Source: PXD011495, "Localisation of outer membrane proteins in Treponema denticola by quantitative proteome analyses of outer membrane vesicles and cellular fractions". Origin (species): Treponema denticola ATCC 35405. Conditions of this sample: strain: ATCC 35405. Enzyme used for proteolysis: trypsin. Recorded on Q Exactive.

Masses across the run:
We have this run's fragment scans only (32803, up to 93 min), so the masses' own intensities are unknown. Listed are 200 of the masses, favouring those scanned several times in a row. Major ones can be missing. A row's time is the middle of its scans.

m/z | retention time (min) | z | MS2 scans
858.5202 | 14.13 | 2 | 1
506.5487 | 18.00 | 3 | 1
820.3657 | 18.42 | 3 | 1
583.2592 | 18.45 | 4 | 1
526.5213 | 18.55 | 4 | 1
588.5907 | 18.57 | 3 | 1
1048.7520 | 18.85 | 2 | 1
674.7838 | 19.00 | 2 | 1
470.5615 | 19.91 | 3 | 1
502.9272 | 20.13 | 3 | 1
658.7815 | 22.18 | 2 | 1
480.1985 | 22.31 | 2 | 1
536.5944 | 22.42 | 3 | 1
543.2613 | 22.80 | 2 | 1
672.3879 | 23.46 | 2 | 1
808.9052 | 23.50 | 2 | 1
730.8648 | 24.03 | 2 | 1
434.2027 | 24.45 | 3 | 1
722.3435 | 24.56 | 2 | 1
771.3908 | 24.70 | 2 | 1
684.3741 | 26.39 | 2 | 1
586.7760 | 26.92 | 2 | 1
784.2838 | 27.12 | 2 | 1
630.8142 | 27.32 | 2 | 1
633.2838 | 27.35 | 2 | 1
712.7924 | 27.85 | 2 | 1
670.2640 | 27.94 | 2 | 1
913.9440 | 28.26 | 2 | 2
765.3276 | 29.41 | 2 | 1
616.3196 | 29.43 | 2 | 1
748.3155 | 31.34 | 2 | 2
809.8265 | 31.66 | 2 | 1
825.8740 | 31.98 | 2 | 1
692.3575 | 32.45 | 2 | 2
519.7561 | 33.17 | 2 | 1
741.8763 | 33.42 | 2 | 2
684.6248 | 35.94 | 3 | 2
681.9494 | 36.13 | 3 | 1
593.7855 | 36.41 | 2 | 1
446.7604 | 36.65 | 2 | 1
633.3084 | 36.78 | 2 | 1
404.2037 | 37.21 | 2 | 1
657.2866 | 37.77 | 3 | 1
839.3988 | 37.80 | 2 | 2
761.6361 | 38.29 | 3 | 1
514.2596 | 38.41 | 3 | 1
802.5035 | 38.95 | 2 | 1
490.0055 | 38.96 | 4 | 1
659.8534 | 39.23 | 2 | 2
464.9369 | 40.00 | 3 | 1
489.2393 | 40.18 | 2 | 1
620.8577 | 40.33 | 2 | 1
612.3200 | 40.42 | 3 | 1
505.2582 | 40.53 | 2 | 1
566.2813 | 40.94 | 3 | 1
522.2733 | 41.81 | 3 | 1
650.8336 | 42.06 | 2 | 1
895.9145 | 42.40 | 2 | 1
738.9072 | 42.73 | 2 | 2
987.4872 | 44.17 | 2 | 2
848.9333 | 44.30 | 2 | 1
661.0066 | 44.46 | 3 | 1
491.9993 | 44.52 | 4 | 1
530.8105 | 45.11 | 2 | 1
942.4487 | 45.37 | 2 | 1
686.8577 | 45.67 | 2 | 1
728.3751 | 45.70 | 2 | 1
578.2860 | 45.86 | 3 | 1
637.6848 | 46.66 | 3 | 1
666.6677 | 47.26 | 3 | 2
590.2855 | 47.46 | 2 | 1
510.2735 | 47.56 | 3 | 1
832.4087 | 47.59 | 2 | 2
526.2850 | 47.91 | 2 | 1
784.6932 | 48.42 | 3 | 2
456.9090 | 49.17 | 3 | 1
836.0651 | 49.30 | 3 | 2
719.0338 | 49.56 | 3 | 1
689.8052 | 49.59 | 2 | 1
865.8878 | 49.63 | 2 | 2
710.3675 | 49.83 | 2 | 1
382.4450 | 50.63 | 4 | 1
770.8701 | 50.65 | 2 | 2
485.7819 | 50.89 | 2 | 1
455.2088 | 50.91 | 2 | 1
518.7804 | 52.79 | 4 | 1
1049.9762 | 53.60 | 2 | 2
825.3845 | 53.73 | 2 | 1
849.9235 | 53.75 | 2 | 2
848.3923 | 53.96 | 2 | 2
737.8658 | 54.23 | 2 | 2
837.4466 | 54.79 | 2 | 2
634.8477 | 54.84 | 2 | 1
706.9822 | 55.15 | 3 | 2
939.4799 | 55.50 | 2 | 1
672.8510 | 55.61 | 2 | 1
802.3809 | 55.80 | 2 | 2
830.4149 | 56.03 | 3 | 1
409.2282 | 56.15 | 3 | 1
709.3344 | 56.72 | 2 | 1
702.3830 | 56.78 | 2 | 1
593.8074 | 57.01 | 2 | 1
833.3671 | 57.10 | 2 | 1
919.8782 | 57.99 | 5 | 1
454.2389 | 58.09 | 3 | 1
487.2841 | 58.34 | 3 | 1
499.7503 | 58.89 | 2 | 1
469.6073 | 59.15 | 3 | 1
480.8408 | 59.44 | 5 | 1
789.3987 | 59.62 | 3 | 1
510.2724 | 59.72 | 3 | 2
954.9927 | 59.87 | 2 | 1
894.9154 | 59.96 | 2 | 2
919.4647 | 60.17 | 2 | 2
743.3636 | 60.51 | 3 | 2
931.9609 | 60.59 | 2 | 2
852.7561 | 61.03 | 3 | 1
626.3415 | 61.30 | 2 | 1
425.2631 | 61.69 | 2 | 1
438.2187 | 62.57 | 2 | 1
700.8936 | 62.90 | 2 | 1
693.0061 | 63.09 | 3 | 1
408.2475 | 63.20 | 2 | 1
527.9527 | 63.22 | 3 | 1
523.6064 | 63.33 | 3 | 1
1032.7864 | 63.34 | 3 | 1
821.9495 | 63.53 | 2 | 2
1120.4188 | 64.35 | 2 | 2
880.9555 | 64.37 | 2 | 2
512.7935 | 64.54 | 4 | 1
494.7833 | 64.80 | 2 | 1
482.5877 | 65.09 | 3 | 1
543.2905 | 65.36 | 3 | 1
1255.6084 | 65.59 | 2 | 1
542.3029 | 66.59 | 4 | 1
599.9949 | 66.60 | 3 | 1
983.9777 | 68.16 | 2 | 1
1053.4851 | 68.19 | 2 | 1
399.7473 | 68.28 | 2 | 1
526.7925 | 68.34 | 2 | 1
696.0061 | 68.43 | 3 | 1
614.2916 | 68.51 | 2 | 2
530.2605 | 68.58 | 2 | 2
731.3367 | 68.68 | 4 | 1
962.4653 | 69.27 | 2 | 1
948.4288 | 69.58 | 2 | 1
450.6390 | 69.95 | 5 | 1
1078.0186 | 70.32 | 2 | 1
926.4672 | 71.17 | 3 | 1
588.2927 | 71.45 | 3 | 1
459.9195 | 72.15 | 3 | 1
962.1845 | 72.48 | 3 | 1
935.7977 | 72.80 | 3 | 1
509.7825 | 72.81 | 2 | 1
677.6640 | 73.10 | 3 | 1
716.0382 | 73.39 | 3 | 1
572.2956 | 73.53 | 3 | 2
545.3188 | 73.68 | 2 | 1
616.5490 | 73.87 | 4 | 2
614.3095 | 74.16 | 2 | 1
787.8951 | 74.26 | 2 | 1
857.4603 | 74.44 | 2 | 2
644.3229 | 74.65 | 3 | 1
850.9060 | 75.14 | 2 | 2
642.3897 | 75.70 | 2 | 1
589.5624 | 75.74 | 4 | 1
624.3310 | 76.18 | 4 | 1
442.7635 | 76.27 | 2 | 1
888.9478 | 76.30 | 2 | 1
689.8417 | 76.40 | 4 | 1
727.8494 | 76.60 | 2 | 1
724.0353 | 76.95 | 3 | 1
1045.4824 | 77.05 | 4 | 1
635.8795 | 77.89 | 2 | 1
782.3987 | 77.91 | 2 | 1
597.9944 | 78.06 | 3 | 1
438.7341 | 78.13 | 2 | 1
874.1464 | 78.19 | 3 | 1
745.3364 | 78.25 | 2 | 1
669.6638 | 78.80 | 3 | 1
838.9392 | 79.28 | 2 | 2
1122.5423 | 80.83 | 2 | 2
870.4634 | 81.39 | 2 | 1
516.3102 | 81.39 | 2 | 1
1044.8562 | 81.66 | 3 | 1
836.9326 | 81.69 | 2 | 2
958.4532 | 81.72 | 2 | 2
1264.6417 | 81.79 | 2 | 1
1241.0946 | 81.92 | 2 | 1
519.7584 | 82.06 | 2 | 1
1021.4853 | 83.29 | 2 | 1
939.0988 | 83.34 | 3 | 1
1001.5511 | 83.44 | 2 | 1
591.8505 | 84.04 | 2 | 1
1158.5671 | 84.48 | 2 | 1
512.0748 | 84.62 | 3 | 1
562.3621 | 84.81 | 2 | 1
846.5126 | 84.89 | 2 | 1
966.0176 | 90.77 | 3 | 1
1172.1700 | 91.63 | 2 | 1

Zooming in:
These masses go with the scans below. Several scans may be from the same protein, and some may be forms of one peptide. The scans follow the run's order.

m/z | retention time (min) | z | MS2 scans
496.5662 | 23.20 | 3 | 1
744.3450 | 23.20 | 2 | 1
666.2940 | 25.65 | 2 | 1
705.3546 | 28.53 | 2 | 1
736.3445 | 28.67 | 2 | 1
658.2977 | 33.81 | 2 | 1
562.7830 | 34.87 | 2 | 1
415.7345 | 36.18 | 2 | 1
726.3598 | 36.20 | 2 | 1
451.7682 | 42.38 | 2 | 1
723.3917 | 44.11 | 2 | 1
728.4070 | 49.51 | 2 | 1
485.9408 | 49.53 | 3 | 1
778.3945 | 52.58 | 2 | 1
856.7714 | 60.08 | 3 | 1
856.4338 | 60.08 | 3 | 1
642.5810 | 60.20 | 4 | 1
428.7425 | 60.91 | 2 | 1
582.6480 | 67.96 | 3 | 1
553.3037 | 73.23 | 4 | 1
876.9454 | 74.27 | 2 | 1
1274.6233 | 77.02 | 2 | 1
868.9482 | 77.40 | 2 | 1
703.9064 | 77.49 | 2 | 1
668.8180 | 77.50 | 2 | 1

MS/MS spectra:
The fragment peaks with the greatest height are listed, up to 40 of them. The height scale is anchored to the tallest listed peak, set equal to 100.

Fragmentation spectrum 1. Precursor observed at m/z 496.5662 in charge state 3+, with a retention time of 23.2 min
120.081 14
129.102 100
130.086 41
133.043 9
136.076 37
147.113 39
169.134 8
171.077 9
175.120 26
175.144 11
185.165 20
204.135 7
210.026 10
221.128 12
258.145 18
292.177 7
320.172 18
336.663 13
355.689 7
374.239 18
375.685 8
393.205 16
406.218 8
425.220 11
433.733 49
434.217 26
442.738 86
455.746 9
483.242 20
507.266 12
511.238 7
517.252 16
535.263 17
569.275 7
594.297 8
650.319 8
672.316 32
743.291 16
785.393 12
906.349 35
Likeliest peptide: RYNTSSEDM(+15.99)IQK
How sure: 90%
Ions assigned:
- 129.102: y1-H2O+
- 130.086: y1-NH3+
- 136.076: immonium Y
- 147.113: y1+
- 258.145: y2-NH3+
- 292.177: a2+
- 320.172: b2+
- 406.218: a3+
- 434.217: b3+
- 507.266: a4+
- 517.252: b4-H2O+
- 535.263: b4+
- 650.319: y5+

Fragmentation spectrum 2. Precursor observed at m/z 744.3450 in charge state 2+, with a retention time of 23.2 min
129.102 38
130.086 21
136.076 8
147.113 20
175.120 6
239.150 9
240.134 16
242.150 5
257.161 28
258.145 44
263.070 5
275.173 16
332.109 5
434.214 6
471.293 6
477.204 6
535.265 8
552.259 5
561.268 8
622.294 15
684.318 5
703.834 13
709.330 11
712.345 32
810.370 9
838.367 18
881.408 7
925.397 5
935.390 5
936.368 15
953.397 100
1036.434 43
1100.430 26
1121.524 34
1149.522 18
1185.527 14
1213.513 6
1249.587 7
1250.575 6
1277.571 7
Same neutral mass as scan 1, at another charge and at about the same time. The peaks in common include that scan's b3+, b4+ and y1+.
Likeliest peptide: RYNTSSEDM(+15.99)IQK
How sure: 99%
Ions assigned:
- 129.102: y1-H2O+
- 130.086: y1-NH3+
- 136.076: immonium Y
- 147.113: y1+
- 242.150: internal IQ
- 257.161: y2-H2O+
- 258.145: y2-NH3+
- 263.070: internal DM(+15.99)
- 275.173: y2+
- 332.109: internal SED
- 434.214: b3+
- 471.293: y4-CH4SO+
- 477.204: b8++
- 535.265: b4+
- 622.294: b5+
- 709.330: b6+
- 712.345: p-CH4SO++
- 810.370: a7+
- 838.367: b7+
- 925.397: a8+
- 935.390: b8-H2O+
- 936.368: b8-NH3+
- 953.397: b8+
- 1036.434: b9-CH4SO+
- 1100.430: b9+
- 1149.522: b10-CH4SO+
- 1185.527: a10+
- 1213.513: b10+
- 1277.571: b11-CH4SO+

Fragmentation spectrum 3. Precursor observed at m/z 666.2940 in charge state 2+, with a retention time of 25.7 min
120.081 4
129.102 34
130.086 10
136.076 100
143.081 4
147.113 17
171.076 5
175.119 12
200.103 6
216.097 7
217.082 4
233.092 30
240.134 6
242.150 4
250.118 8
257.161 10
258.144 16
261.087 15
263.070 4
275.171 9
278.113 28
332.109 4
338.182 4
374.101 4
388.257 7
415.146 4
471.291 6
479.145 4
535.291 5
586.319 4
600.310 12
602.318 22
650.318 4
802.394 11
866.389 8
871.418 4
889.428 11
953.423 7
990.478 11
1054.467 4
Compared with scan 2, this peptide measures about 156.10 Da lighter. Shared peaks include scan 2's y1+ and y2+. Moved by the same mass: that scan's b3+ to 278.113 (b2+ here).
Likeliest peptide: YNTSSEDM(+15.99)IQK
How sure: 99%
Ions assigned:
- 129.102: y1-H2O+
- 130.086: y1-NH3+
- 136.076: immonium Y
- 147.113: y1+
- 216.097: internal NT
- 217.082: internal SE
- 242.150: internal IQ
- 250.118: a2+
- 257.161: y2-H2O+
- 258.144: y2-NH3+
- 261.087: b2-NH3+
- 263.070: internal DM(+15.99)
- 275.171: y2+
- 278.113: b2+
- 332.109: internal SED
- 388.257: y3+
- 471.291: y4-CH4SO+
- 479.145: internal SEDM(+15.99)
- 535.291: y4+
- 586.319: y5-CH4SO+
- 650.318: y5+
- 802.394: y7-CH4SO+
- 866.389: y7+
- 889.428: y8-CH4SO+
- 953.423: y8+
- 990.478: y9-CH4SO+
- 1054.467: y9+

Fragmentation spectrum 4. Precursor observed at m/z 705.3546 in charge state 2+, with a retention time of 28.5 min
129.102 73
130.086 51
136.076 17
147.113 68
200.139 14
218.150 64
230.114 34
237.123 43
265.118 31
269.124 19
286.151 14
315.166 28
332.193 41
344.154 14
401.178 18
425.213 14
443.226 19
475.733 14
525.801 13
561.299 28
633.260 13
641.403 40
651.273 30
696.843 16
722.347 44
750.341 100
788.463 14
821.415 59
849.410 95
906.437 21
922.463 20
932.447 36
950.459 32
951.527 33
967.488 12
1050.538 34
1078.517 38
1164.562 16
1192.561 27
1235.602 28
Likeliest peptide: ERDYSVVTQNAK
How sure: 99%
Ions assigned:
- 129.102: y1-H2O+
- 130.086: y1-NH3+
- 136.076: immonium Y
- 147.113: y1+
- 200.139: y2-H2O+
- 218.150: y2+
- 230.114: internal TQ
- 269.124: b2-NH3+
- 286.151: b2+
- 315.166: y3-NH3+
- 332.193: y3+
- 344.154: internal TQN
- 401.178: b3+
- 425.213: b7++
- 443.226: y4-NH3+
- 475.733: b8++
- 561.299: y5+
- 633.260: b5-H2O+
- 651.273: b5+
- 696.843: p-NH3++
- 722.347: a6+
- 750.341: b6+
- 821.415: a7+
- 849.410: b7+
- 922.463: a8+
- 932.447: b8-H2O+
- 950.459: b8+
- 1078.517: b9+
- 1164.562: a10+
- 1192.561: b10+

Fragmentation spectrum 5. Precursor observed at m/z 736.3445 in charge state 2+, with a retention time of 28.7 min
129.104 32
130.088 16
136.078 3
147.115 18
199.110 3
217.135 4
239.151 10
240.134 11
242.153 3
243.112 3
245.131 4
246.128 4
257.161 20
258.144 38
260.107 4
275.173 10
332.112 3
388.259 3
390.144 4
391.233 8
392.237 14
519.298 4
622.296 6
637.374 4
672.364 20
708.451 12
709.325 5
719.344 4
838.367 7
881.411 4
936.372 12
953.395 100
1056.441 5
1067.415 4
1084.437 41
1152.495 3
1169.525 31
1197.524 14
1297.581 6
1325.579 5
Against scan 2, this peptide measures about 16.00 Da lighter. Shared peaks include that scan's b5+, b6+, b7+, b8+, y1+ and y2+. Shifted by that mass: that scan's b9+ to 1084.437, b10+ to 1197.524.
Likeliest peptide: RYNTSSEDMIQK
How sure: 99%
Ions assigned:
- 129.104: y1-H2O+
- 130.088: y1-NH3+
- 136.078: immonium Y
- 147.115: y1+
- 217.135: internal MI-CO
- 242.153: internal IQ
- 245.131: internal MI
- 257.161: y2-H2O+
- 258.144: y2-NH3+
- 275.173: y2+
- 332.112: internal SED
- 388.259: y3+
- 519.298: y4+
- 622.296: b5+
- 709.325: b6+
- 838.367: b7+
- 936.372: b8-NH3+
- 953.395: b8+
- 1056.441: a9+
- 1067.415: b9-NH3+
- 1084.437: b9+
- 1169.525: a10+
- 1197.524: b10+
- 1297.581: y11-H2O+
- 1325.579: b11+

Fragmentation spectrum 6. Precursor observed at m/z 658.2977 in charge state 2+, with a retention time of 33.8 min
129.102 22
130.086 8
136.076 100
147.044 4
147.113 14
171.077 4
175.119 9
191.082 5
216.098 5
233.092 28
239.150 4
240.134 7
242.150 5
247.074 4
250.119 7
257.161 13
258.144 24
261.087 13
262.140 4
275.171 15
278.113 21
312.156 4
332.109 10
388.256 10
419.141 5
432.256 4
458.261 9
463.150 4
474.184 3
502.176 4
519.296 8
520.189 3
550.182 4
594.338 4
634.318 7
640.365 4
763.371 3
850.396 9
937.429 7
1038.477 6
Against scan 3, this peptide measures about 15.99 Da lighter. Recurring here: that scan's b2+, y1+, y2+ and y3+. Moved by the same mass: that scan's y4+ to 519.296, y5+ to 634.318, y7+ to 850.396, y8+ to 937.429, y9+ to 1038.477.
Likeliest peptide: YNTSSEDMIQK
How sure: 99%
Ions assigned:
- 129.102: y1-H2O+
- 130.086: y1-NH3+
- 136.076: immonium Y
- 147.113: y1+
- 216.098: internal NT
- 242.150: internal IQ
- 247.074: internal DM
- 250.119: a2+
- 257.161: y2-H2O+
- 258.144: y2-NH3+
- 261.087: b2-NH3+
- 275.171: y2+
- 278.113: b2+
- 332.109: internal SED
- 388.256: y3+
- 419.141: internal SSED
- 463.150: internal SEDM
- 519.296: y4+
- 634.318: y5+
- 763.371: y6+
- 850.396: y7+
- 937.429: y8+
- 1038.477: y9+

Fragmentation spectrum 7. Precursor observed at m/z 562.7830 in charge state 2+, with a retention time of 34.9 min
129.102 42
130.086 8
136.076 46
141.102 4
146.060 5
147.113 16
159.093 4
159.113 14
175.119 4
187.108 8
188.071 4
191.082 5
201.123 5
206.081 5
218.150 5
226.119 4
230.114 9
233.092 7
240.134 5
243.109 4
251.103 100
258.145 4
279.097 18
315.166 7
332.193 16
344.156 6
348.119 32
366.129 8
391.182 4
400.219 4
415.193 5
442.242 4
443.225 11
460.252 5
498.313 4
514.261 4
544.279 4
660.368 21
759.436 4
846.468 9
Relative to scan 4, this peptide measures about 285.14 Da lighter. Recurring here: scan 4's y1+, y2+ and y3+. Shifted by that mass: scan 4's b5+ to 366.129 (b3+ here).
Likeliest peptide: DYSVVTQNAK
How sure: 99%
Ions assigned:
- 129.102: y1-H2O+
- 130.086: y1-NH3+
- 136.076: immonium Y
- 147.113: y1+
- 159.113: internal SV-CO
- 187.108: internal SV
- 201.123: y2-NH3+
- 218.150: y2+
- 230.114: internal TQ
- 243.109: internal QN
- 251.103: a2+
- 279.097: b2+
- 315.166: y3-NH3+
- 332.193: y3+
- 344.156: internal TQN
- 348.119: b3-H2O+
- 366.129: b3+
- 415.193: internal TQNA
- 442.242: y4-H2O+
- 443.225: y4-NH3+
- 460.252: y4+
- 660.368: y6+
- 759.436: y7+
- 846.468: y8+

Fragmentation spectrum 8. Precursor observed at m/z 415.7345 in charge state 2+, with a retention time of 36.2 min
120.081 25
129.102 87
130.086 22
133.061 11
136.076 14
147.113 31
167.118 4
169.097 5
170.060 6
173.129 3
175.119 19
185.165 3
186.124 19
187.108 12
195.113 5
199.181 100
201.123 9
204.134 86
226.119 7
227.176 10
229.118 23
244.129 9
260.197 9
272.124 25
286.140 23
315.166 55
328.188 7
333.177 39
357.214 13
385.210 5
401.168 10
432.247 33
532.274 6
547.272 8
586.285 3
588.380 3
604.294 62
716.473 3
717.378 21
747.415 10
Likeliest peptide: LLGDVEGK
How sure: 99%
Ions assigned:
- 129.102: y1-H2O+
- 130.086: y1-NH3+
- 147.113: y1+
- 186.124: y2-H2O+
- 187.108: y2-NH3+
- 199.181: a2+
- 201.123: internal VE-CO
- 204.134: y2+
- 227.176: b2+
- 229.118: internal VE
- 272.124: internal GDV
- 286.140: internal LGD
- 315.166: y3-H2O+
- 333.177: y3+
- 385.210: internal LGDV
- 401.168: internal GDVE
- 432.247: y4+
- 547.272: y5+
- 586.285: y6-H2O+
- 604.294: y6+
- 717.378: y7+

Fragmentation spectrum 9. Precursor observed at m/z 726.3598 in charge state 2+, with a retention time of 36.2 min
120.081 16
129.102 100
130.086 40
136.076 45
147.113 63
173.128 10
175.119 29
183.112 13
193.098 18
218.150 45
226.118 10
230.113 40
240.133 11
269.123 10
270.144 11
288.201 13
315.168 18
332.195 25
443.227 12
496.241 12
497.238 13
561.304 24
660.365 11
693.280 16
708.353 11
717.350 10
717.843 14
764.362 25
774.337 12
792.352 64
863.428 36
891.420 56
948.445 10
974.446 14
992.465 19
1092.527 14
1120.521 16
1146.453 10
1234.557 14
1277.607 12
Likeliest peptide: none found

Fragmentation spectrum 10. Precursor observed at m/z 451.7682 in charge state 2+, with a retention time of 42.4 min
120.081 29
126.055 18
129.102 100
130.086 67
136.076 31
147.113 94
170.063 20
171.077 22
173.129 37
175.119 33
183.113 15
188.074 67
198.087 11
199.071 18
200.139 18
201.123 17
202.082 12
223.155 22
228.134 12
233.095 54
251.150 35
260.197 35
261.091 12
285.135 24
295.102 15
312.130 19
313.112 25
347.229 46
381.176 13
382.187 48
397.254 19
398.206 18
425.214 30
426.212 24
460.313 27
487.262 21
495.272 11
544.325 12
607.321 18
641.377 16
Likeliest peptide: QSNIISIK
How sure: 99%
Ions assigned:
- 129.102: y1-H2O+
- 130.086: y1-NH3+
- 147.113: y1+
- 198.087: b2-H2O+
- 199.071: b2-NH3+
- 260.197: y2+
- 312.130: b3-H2O+
- 313.112: b3-NH3+
- 347.229: y3+
- 425.214: b4-H2O+
- 460.313: y4+

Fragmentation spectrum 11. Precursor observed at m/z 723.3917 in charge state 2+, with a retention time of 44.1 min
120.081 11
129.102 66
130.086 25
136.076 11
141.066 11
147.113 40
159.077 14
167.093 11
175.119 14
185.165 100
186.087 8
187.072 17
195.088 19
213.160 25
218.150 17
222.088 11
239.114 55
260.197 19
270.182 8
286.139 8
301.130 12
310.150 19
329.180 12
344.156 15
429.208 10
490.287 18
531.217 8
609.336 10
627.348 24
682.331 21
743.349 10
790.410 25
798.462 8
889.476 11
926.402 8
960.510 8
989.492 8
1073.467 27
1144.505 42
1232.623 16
Likeliest peptide: VIGTNAVYHTELK isolated at M+1
How sure: 99%
Ions assigned:
- 129.102: y1-H2O+
- 130.086: y1-NH3+
- 136.076: immonium Y
- 141.066: internal GT-H2O
- 147.113: y1+
- 159.077: internal GT
- 185.165: a2+
- 186.087: internal NA
- 213.160: b2+
- 239.114: internal HT
- 260.197: y2+
- 270.182: b3+
- 301.130: internal YH
- 344.156: internal GTNA
- 490.287: y4+
- 531.217: internal YHTE
- 609.336: y5-H2O+
- 627.348: y5+
- 790.410: y6+
- 889.476: y7+
- 960.510: y8+
- 1232.623: y11+

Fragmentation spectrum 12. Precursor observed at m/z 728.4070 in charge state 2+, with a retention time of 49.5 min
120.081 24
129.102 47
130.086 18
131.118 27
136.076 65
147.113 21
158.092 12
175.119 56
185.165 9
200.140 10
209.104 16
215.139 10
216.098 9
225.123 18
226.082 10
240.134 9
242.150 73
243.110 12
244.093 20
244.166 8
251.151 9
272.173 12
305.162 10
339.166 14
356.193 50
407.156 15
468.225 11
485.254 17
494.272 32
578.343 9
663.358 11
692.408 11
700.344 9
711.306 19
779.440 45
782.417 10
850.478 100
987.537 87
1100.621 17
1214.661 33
Likeliest peptide: LQNLHASYQIIR
How sure: 99%
Ions assigned:
- 136.076: immonium Y
- 158.092: y1-NH3+
- 175.119: y1+
- 209.104: internal HA
- 225.123: b2-NH3+
- 242.150: b2+
- 243.110: internal QN
- 251.151: internal LH
- 339.166: b3-NH3+
- 356.193: b3+
- 494.272: y8++
- 692.408: y5+
- 779.440: y6+
- 850.478: y7+
- 987.537: y8+
- 1100.621: y9+
- 1214.661: y10+

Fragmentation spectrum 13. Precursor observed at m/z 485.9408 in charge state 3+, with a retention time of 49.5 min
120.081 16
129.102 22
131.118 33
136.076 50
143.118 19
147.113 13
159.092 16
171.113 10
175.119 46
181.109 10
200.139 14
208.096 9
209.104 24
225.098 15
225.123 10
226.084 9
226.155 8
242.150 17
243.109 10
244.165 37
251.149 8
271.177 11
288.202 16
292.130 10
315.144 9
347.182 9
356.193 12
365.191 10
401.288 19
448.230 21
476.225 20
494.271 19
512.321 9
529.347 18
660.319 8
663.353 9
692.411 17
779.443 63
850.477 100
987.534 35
The same neutral mass as scan 12, in a different charge state and at about the same time. Recurring here: that scan's b2+, b3+, y1+, y5+, y6+, y7+, y8+ and y8++.
Likeliest peptide: LQNLHASYQIIR
How sure: 99%
Ions assigned:
- 136.076: immonium Y
- 175.119: y1+
- 181.109: internal HA-CO
- 209.104: internal HA
- 225.123: b2-NH3+
- 242.150: b2+
- 243.109: internal QN
- 251.149: internal LH
- 271.177: y2-NH3+
- 288.202: y2+
- 292.130: internal YQ
- 356.193: b3+
- 365.191: internal NLH
- 401.288: y3+
- 494.271: y8++
- 512.321: y4-NH3+
- 529.347: y4+
- 663.353: y11-NH3++
- 692.411: y5+
- 779.443: y6+
- 850.477: y7+
- 987.534: y8+

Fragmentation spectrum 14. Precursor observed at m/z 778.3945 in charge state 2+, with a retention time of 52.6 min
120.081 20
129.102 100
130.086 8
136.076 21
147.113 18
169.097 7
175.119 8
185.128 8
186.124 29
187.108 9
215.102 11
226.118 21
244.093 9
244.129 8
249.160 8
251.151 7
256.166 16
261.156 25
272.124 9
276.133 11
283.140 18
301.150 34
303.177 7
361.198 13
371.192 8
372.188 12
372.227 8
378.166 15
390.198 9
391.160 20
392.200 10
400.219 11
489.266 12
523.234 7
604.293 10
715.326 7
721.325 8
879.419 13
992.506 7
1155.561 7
Likeliest peptide: GKDVYIFQDVENK isolated at M+1
How sure: 99%
Ions assigned:
- 120.081: immonium F
- 129.102: y1-H2O+
- 130.086: y1-NH3+
- 136.076: immonium Y
- 147.113: y1+
- 169.097: b2-NH3+
- 186.124: b2+
- 187.108: internal DV-CO
- 215.102: internal DV
- 244.093: internal QD
- 244.129: y2-NH3+
- 261.156: y2+
- 276.133: internal FQ
- 283.140: b3-H2O+
- 301.150: b3+
- 372.188: y3-H2O+
- 372.227: a4+
- 378.166: internal DVY
- 390.198: y3+
- 391.160: internal FQD
- 400.219: b4+
- 489.266: y4+
- 604.293: y5+
- 715.326: y6-NH3+
- 879.419: y7+
- 992.506: y8+
- 1155.561: y9+

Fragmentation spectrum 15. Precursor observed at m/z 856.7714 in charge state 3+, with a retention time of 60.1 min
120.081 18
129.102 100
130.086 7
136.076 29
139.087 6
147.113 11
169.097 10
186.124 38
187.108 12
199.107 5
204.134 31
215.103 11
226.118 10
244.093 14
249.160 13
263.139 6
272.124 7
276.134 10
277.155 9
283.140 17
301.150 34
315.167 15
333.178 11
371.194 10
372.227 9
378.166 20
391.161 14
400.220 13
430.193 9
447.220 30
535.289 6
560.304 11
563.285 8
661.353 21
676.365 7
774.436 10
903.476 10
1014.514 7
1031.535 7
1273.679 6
Likeliest peptide: GKDVYIFQDVENKQEITINEGK isolated at M+1
How sure: 98%
Ions assigned:
- 120.081: immonium F
- 129.102: y1-H2O+
- 130.086: y1-NH3+
- 136.076: immonium Y
- 147.113: y1+
- 169.097: b2-NH3+
- 186.124: b2+
- 187.108: y2-NH3+
- 204.134: y2+
- 215.103: internal DV
- 244.093: internal QD
- 249.160: internal YI-CO
- 263.139: internal VY
- 276.134: internal FQ
- 277.155: internal YI
- 283.140: b3-H2O+
- 301.150: b3+
- 315.167: y3-H2O+
- 333.178: y3+
- 371.194: internal QEI
- 372.227: a4+
- 378.166: internal DVY
- 391.161: internal FQD
- 400.220: b4+
- 430.193: y4-NH3+
- 447.220: y4+
- 535.289: a5+
- 560.304: y5+
- 563.285: b5+
- 661.353: y6+
- 676.365: b6+
- 774.436: y7+
- 903.476: y8+
- 1014.514: y9-NH3+
- 1031.535: y9+
- 1273.679: y11+

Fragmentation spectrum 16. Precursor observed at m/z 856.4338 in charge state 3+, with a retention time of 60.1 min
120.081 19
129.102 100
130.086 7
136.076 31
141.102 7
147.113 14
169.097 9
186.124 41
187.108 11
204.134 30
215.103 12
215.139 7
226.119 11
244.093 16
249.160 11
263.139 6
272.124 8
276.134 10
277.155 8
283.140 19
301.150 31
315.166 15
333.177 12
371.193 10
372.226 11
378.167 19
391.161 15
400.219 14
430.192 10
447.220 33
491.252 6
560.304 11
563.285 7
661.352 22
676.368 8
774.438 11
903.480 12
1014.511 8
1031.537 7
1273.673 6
Likeliest peptide: GKDVYIFQDVENKQEITINEGK
How sure: 99%
Ions assigned:
- 120.081: immonium F
- 129.102: y1-H2O+
- 130.086: y1-NH3+
- 136.076: immonium Y
- 147.113: y1+
- 169.097: b2-NH3+
- 186.124: b2+
- 187.108: y2-NH3+
- 204.134: y2+
- 215.103: internal DV
- 215.139: internal IT
- 244.093: internal QD
- 249.160: internal YI-CO
- 263.139: internal VY
- 276.134: internal FQ
- 277.155: internal YI
- 283.140: b3-H2O+
- 301.150: b3+
- 315.166: y3-H2O+
- 333.177: y3+
- 371.193: internal QEI
- 372.226: a4+
- 378.167: internal DVY
- 391.161: internal FQD
- 400.219: b4+
- 430.192: y4-NH3+
- 447.220: y4+
- 491.252: internal DVYI
- 560.304: y5+
- 563.285: b5+
- 661.352: y6+
- 676.368: b6+
- 774.438: y7+
- 903.480: y8+
- 1014.511: y9-NH3+
- 1031.537: y9+
- 1273.673: y11+

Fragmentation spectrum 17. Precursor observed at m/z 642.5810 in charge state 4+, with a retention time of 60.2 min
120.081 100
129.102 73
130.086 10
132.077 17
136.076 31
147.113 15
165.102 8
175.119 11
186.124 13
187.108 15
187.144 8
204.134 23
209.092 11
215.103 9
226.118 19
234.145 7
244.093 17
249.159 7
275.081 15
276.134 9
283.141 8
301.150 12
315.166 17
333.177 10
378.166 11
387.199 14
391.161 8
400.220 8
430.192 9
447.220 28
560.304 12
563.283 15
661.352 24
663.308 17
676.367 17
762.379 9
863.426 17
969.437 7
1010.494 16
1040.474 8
The same neutral mass as scan 16, at another charge and at about the same time. Shared peaks include that scan's b5+, b6+, y1+, y2+, y3+, y4+, y5+ and y6+.
Likeliest peptide: GKDVYIFQDVENKQEITINEGK
How sure: 99%
Ions assigned:
- 120.081: immonium F
- 129.102: y1-H2O+
- 130.086: y1-NH3+
- 136.076: immonium Y
- 147.113: y1+
- 186.124: b2+
- 187.108: y2-NH3+
- 204.134: y2+
- 215.103: internal DV
- 244.093: internal QD
- 276.134: internal FQ
- 283.141: b3-H2O+
- 301.150: b3+
- 315.166: y3-H2O+
- 333.177: y3+
- 378.166: internal DVY
- 391.161: internal FQD
- 400.220: b4+
- 430.192: y4-NH3+
- 447.220: y4+
- 560.304: y5+
- 563.283: b5+
- 661.352: y6+
- 676.367: b6+

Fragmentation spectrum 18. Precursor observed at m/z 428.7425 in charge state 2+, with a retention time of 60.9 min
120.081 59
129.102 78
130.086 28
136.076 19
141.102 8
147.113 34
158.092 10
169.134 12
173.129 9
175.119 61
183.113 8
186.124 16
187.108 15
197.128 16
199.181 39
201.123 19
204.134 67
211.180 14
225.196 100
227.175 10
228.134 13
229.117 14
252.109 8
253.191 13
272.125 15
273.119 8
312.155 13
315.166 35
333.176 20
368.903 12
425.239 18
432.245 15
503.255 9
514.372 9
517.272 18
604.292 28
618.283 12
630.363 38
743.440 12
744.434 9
Against scan 8, the neutral mass is about 26.02 Da heavier. Recurring here: scan 8's y1+, y2+, y3+, y4+ and y6+. Moved by the same mass: scan 8's b2+ to 253.191.
Likeliest peptide: (+26.02)-LLGDVEGK
How sure: 90%
Ions assigned:
- 129.102: y1-H2O+
- 130.086: y1-NH3+
- 147.113: y1+
- 186.124: y2-H2O+
- 187.108: y2-NH3+
- 204.134: y2+
- 225.196: a2+
- 253.191: b2+
- 272.125: internal GDV
- 315.166: y3-H2O+
- 333.176: y3+
- 425.239: b4+
- 432.245: y4+
- 604.292: y6+

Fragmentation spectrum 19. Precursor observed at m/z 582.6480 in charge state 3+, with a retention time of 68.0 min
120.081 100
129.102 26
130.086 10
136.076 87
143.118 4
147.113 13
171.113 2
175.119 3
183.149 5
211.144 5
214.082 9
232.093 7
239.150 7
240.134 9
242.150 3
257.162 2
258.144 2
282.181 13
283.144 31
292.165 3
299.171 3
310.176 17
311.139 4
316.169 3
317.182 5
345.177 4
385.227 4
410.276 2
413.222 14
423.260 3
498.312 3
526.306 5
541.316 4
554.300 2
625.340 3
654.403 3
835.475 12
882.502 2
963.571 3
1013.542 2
Likeliest peptide: FYSSGLQKPLAMIYK
How sure: 99%
Ions assigned:
- 120.081: immonium F
- 129.102: y1-H2O+
- 130.086: y1-NH3+
- 136.076: immonium Y
- 143.118: internal GL-CO
- 147.113: y1+
- 171.113: internal GL
- 183.149: internal PL-CO
- 211.144: internal PL
- 214.082: internal SSG-H2O
- 232.093: internal SSG
- 240.134: internal SGL-H2O
- 242.150: internal LQ
- 257.162: internal QK
- 258.144: internal SGL
- 282.181: internal PLA
- 283.144: a2+
- 292.165: y2-H2O+
- 299.171: internal GLQ
- 310.176: y2+
- 311.139: b2+
- 316.169: internal LAM
- 345.177: internal SSGL
- 410.276: internal KPLA
- 413.222: internal PLAM
- 423.260: y3+
- 526.306: internal PLAMI
- 554.300: y4+
- 625.340: y5+
- 835.475: y7+
- 963.571: y8+

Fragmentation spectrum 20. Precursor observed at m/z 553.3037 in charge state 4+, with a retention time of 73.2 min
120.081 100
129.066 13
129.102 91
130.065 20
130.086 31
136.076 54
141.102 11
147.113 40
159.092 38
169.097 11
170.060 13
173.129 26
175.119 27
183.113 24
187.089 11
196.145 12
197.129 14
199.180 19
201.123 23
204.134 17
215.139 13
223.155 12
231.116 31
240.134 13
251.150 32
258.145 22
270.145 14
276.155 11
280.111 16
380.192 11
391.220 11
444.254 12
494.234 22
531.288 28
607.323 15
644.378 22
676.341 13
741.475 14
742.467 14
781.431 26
Likeliest peptide: LHENLSLSSLLDNRDIIEK isolated at M+1
How sure: 90%
Ions assigned:
- 129.102: y1-H2O+
- 130.086: y1-NH3+
- 147.113: y1+
- 223.155: a2+
- 251.150: b2+
- 258.145: y2-H2O+
- 276.155: y2+
- 380.192: b3+
- 444.254: y7++
- 494.234: b4+
- 607.323: b5+
- 676.341: b6-H2O+

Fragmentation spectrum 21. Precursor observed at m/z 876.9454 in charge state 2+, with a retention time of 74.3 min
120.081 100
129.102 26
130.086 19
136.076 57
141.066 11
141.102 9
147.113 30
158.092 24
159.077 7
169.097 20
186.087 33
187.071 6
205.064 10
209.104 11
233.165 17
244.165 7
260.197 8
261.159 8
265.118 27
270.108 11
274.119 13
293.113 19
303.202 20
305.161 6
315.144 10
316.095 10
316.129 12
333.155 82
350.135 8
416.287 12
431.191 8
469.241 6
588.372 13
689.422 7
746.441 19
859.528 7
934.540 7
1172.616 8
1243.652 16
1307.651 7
Likeliest peptide: NAFIADDM(+15.99)LGTGGTLLK
How sure: 99%
Ions assigned:
- 120.081: immonium F
- 129.102: y1-H2O+
- 130.086: y1-NH3+
- 141.066: internal GT-H2O
- 147.113: y1+
- 158.092: a2+
- 159.077: internal GT
- 186.087: b2+
- 187.071: internal AD
- 233.165: internal FI-CO
- 260.197: y2+
- 261.159: internal FI
- 305.161: a3+
- 315.144: b3-H2O+
- 316.129: b3-NH3+
- 333.155: b3+
- 588.372: y6+
- 689.422: y7+
- 746.441: y8+
- 859.528: y9+
- 1172.616: y12-CH4SO+
- 1243.652: y13-CH4SO+
- 1307.651: y13+

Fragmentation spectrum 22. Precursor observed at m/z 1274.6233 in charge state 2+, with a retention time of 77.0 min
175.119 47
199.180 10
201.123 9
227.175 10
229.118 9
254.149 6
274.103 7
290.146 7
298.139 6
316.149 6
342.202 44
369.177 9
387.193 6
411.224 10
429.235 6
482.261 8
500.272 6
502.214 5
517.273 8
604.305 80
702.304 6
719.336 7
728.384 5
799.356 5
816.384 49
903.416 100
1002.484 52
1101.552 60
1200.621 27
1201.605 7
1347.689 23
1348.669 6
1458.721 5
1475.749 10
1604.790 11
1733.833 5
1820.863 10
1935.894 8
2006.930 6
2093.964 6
Likeliest peptide: ILDLSADSEEQFVVVSPDSGAVDR
How sure: 99%
Ions assigned:
- 175.119: y1+
- 199.180: a2+
- 201.123: internal LS
- 227.175: b2+
- 229.118: internal LD
- 274.103: internal SAD
- 290.146: y2+
- 298.139: internal DLS-H2O
- 316.149: internal DLS
- 342.202: b3+
- 429.235: internal LDLS
- 517.273: y5+
- 604.305: y6+
- 702.304: y7-NH3+
- 719.336: y7+
- 728.384: b7+
- 799.356: y8-NH3+
- 816.384: y8+
- 903.416: y9+
- 1002.484: y10+
- 1101.552: y11+
- 1200.621: y12+
- 1347.689: y13+
- 1458.721: y14-NH3+
- 1475.749: y14+
- 1604.790: y15+
- 1733.833: y16+
- 1820.863: y17+
- 1935.894: y18+
- 2006.930: y19+
- 2093.964: y20+

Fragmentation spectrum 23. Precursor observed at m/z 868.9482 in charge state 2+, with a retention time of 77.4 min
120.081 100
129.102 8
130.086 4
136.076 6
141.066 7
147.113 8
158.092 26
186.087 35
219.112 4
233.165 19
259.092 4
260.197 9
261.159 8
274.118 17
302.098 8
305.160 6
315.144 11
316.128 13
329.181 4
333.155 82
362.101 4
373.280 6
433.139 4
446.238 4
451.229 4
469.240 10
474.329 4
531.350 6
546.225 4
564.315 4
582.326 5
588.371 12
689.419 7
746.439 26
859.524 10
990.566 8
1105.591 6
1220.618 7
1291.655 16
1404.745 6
Compared with scan 21, this peptide measures about 15.99 Da lighter. Recurring here: that scan's b2+, b3+, y1+, y2+, y6+, y7+, y8+ and y9+. Shifted by that mass: that scan's y13+ to 1291.655.
Likeliest peptide: NAFIADDMLGTGGTLLK
How sure: 99%
Ions assigned:
- 120.081: immonium F
- 129.102: y1-H2O+
- 130.086: y1-NH3+
- 147.113: y1+
- 158.092: a2+
- 186.087: b2+
- 219.112: internal AF
- 233.165: internal FI-CO
- 260.197: y2+
- 261.159: internal FI
- 302.098: internal ADD
- 305.160: a3+
- 315.144: b3-H2O+
- 316.128: b3-NH3+
- 329.181: internal LGTG
- 333.155: b3+
- 362.101: internal DDM
- 373.280: y3+
- 433.139: internal ADDM
- 446.238: b4+
- 474.329: y4+
- 531.350: y5+
- 588.371: y6+
- 689.419: y7+
- 746.439: y8+
- 859.524: y9+
- 990.566: y10+
- 1105.591: y11+
- 1220.618: y12+
- 1291.655: y13+
- 1404.745: y14+

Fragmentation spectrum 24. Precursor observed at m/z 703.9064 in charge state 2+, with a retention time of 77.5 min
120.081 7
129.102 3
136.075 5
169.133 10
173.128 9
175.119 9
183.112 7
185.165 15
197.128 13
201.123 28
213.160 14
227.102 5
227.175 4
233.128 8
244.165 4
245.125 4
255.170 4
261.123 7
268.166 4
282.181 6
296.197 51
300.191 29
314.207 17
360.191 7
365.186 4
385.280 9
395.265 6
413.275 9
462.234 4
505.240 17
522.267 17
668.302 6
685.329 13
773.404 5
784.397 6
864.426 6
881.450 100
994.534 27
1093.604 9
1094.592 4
Likeliest peptide: ISLVLPVYPYSR
How sure: 99%
Ions assigned:
- 136.075: immonium Y
- 169.133: internal PV-CO
- 173.128: a2+
- 175.119: y1+
- 183.112: b2-H2O+
- 185.165: internal LV-CO
- 197.128: internal PV
- 201.123: b2+
- 213.160: internal LV
- 233.128: internal YP-CO
- 245.125: y2-NH3+
- 261.123: internal YP
- 282.181: internal SLV-H2O
- 296.197: b3-H2O+
- 300.191: internal SLV
- 314.207: b3+
- 360.191: internal PVY
- 385.280: a4+
- 395.265: b4-H2O+
- 413.275: b4+
- 505.240: y4-NH3+
- 522.267: y4+
- 668.302: y5-NH3+
- 685.329: y5+
- 784.397: y6+
- 864.426: y7-NH3+
- 881.450: y7+
- 994.534: y8+
- 1093.604: y9+

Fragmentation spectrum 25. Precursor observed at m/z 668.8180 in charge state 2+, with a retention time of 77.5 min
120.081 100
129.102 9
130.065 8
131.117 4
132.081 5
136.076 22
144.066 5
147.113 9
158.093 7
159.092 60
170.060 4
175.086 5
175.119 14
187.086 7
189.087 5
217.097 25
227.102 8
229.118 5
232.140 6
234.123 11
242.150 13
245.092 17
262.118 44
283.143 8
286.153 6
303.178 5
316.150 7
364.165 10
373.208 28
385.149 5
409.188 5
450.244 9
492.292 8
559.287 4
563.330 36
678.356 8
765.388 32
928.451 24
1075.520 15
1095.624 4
Likeliest peptide: FNFYSDLFAGR
How sure: 99%
Ions assigned:
- 120.081: immonium F
- 136.076: immonium Y
- 158.093: y1-NH3+
- 175.119: y1+
- 229.118: internal DL
- 232.140: y2+
- 234.123: a2+
- 245.092: b2-NH3+
- 262.118: b2+
- 286.153: y3-NH3+
- 303.178: y3+
- 316.150: internal SDL
- 409.188: b3+
- 450.244: y4+
- 563.330: y5+
- 678.356: y6+
- 765.388: y7+
- 928.451: y8+
- 1075.520: y9+

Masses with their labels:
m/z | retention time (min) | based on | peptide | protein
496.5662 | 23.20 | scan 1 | RYNTSSEDM(+15.99)IQK | prs
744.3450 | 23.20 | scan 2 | RYNTSSEDM(+15.99)IQK | prs
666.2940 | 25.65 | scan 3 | YNTSSEDM(+15.99)IQK | prs
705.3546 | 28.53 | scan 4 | ERDYSVVTQNAK | prs
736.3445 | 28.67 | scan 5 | RYNTSSEDMIQK | prs
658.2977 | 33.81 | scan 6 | YNTSSEDMIQK | prs
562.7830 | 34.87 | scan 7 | DYSVVTQNAK | prs
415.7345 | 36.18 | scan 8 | LLGDVEGK | prs
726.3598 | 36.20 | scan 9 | unassigned | -
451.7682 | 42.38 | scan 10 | QSNIISIK | prs
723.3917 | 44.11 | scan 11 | VIGTNAVYHTELK isolated at M+1 | prs
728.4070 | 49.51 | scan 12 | LQNLHASYQIIR | prs
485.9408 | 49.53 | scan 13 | LQNLHASYQIIR | prs
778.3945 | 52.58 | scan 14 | GKDVYIFQDVENK isolated at M+1 | prs
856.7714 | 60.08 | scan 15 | GKDVYIFQDVENKQEITINEGK isolated at M+1 | prs
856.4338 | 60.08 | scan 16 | GKDVYIFQDVENKQEITINEGK | prs
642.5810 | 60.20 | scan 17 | GKDVYIFQDVENKQEITINEGK | prs
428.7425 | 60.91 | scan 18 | (+26.02)-LLGDVEGK | prs
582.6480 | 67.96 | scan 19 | FYSSGLQKPLAMIYK | prs
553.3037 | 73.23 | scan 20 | LHENLSLSSLLDNRDIIEK isolated at M+1 | prs
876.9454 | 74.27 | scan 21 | NAFIADDM(+15.99)LGTGGTLLK | prs
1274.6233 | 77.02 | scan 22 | ILDLSADSEEQFVVVSPDSGAVDR | prs
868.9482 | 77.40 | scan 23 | NAFIADDMLGTGGTLLK | prs
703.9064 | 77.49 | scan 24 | ISLVLPVYPYSR | prs
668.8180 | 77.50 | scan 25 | FNFYSDLFAGR | prs

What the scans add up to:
- Scans 1, 2, 3, 4, 5, 6, 7, 8, 10, 11, 12, 13, 14, 15, 16, 17, 18, 19, 20, 21, 22, 23, 24 and 25: 16 peptides of ribose-phosphate diphosphokinase (prs, Q73J53). These scans cover residues 46-68, 107-128, 157-168, 214-225, 230-253, 256-315, 357-369 and 390-408 of its 418 residues.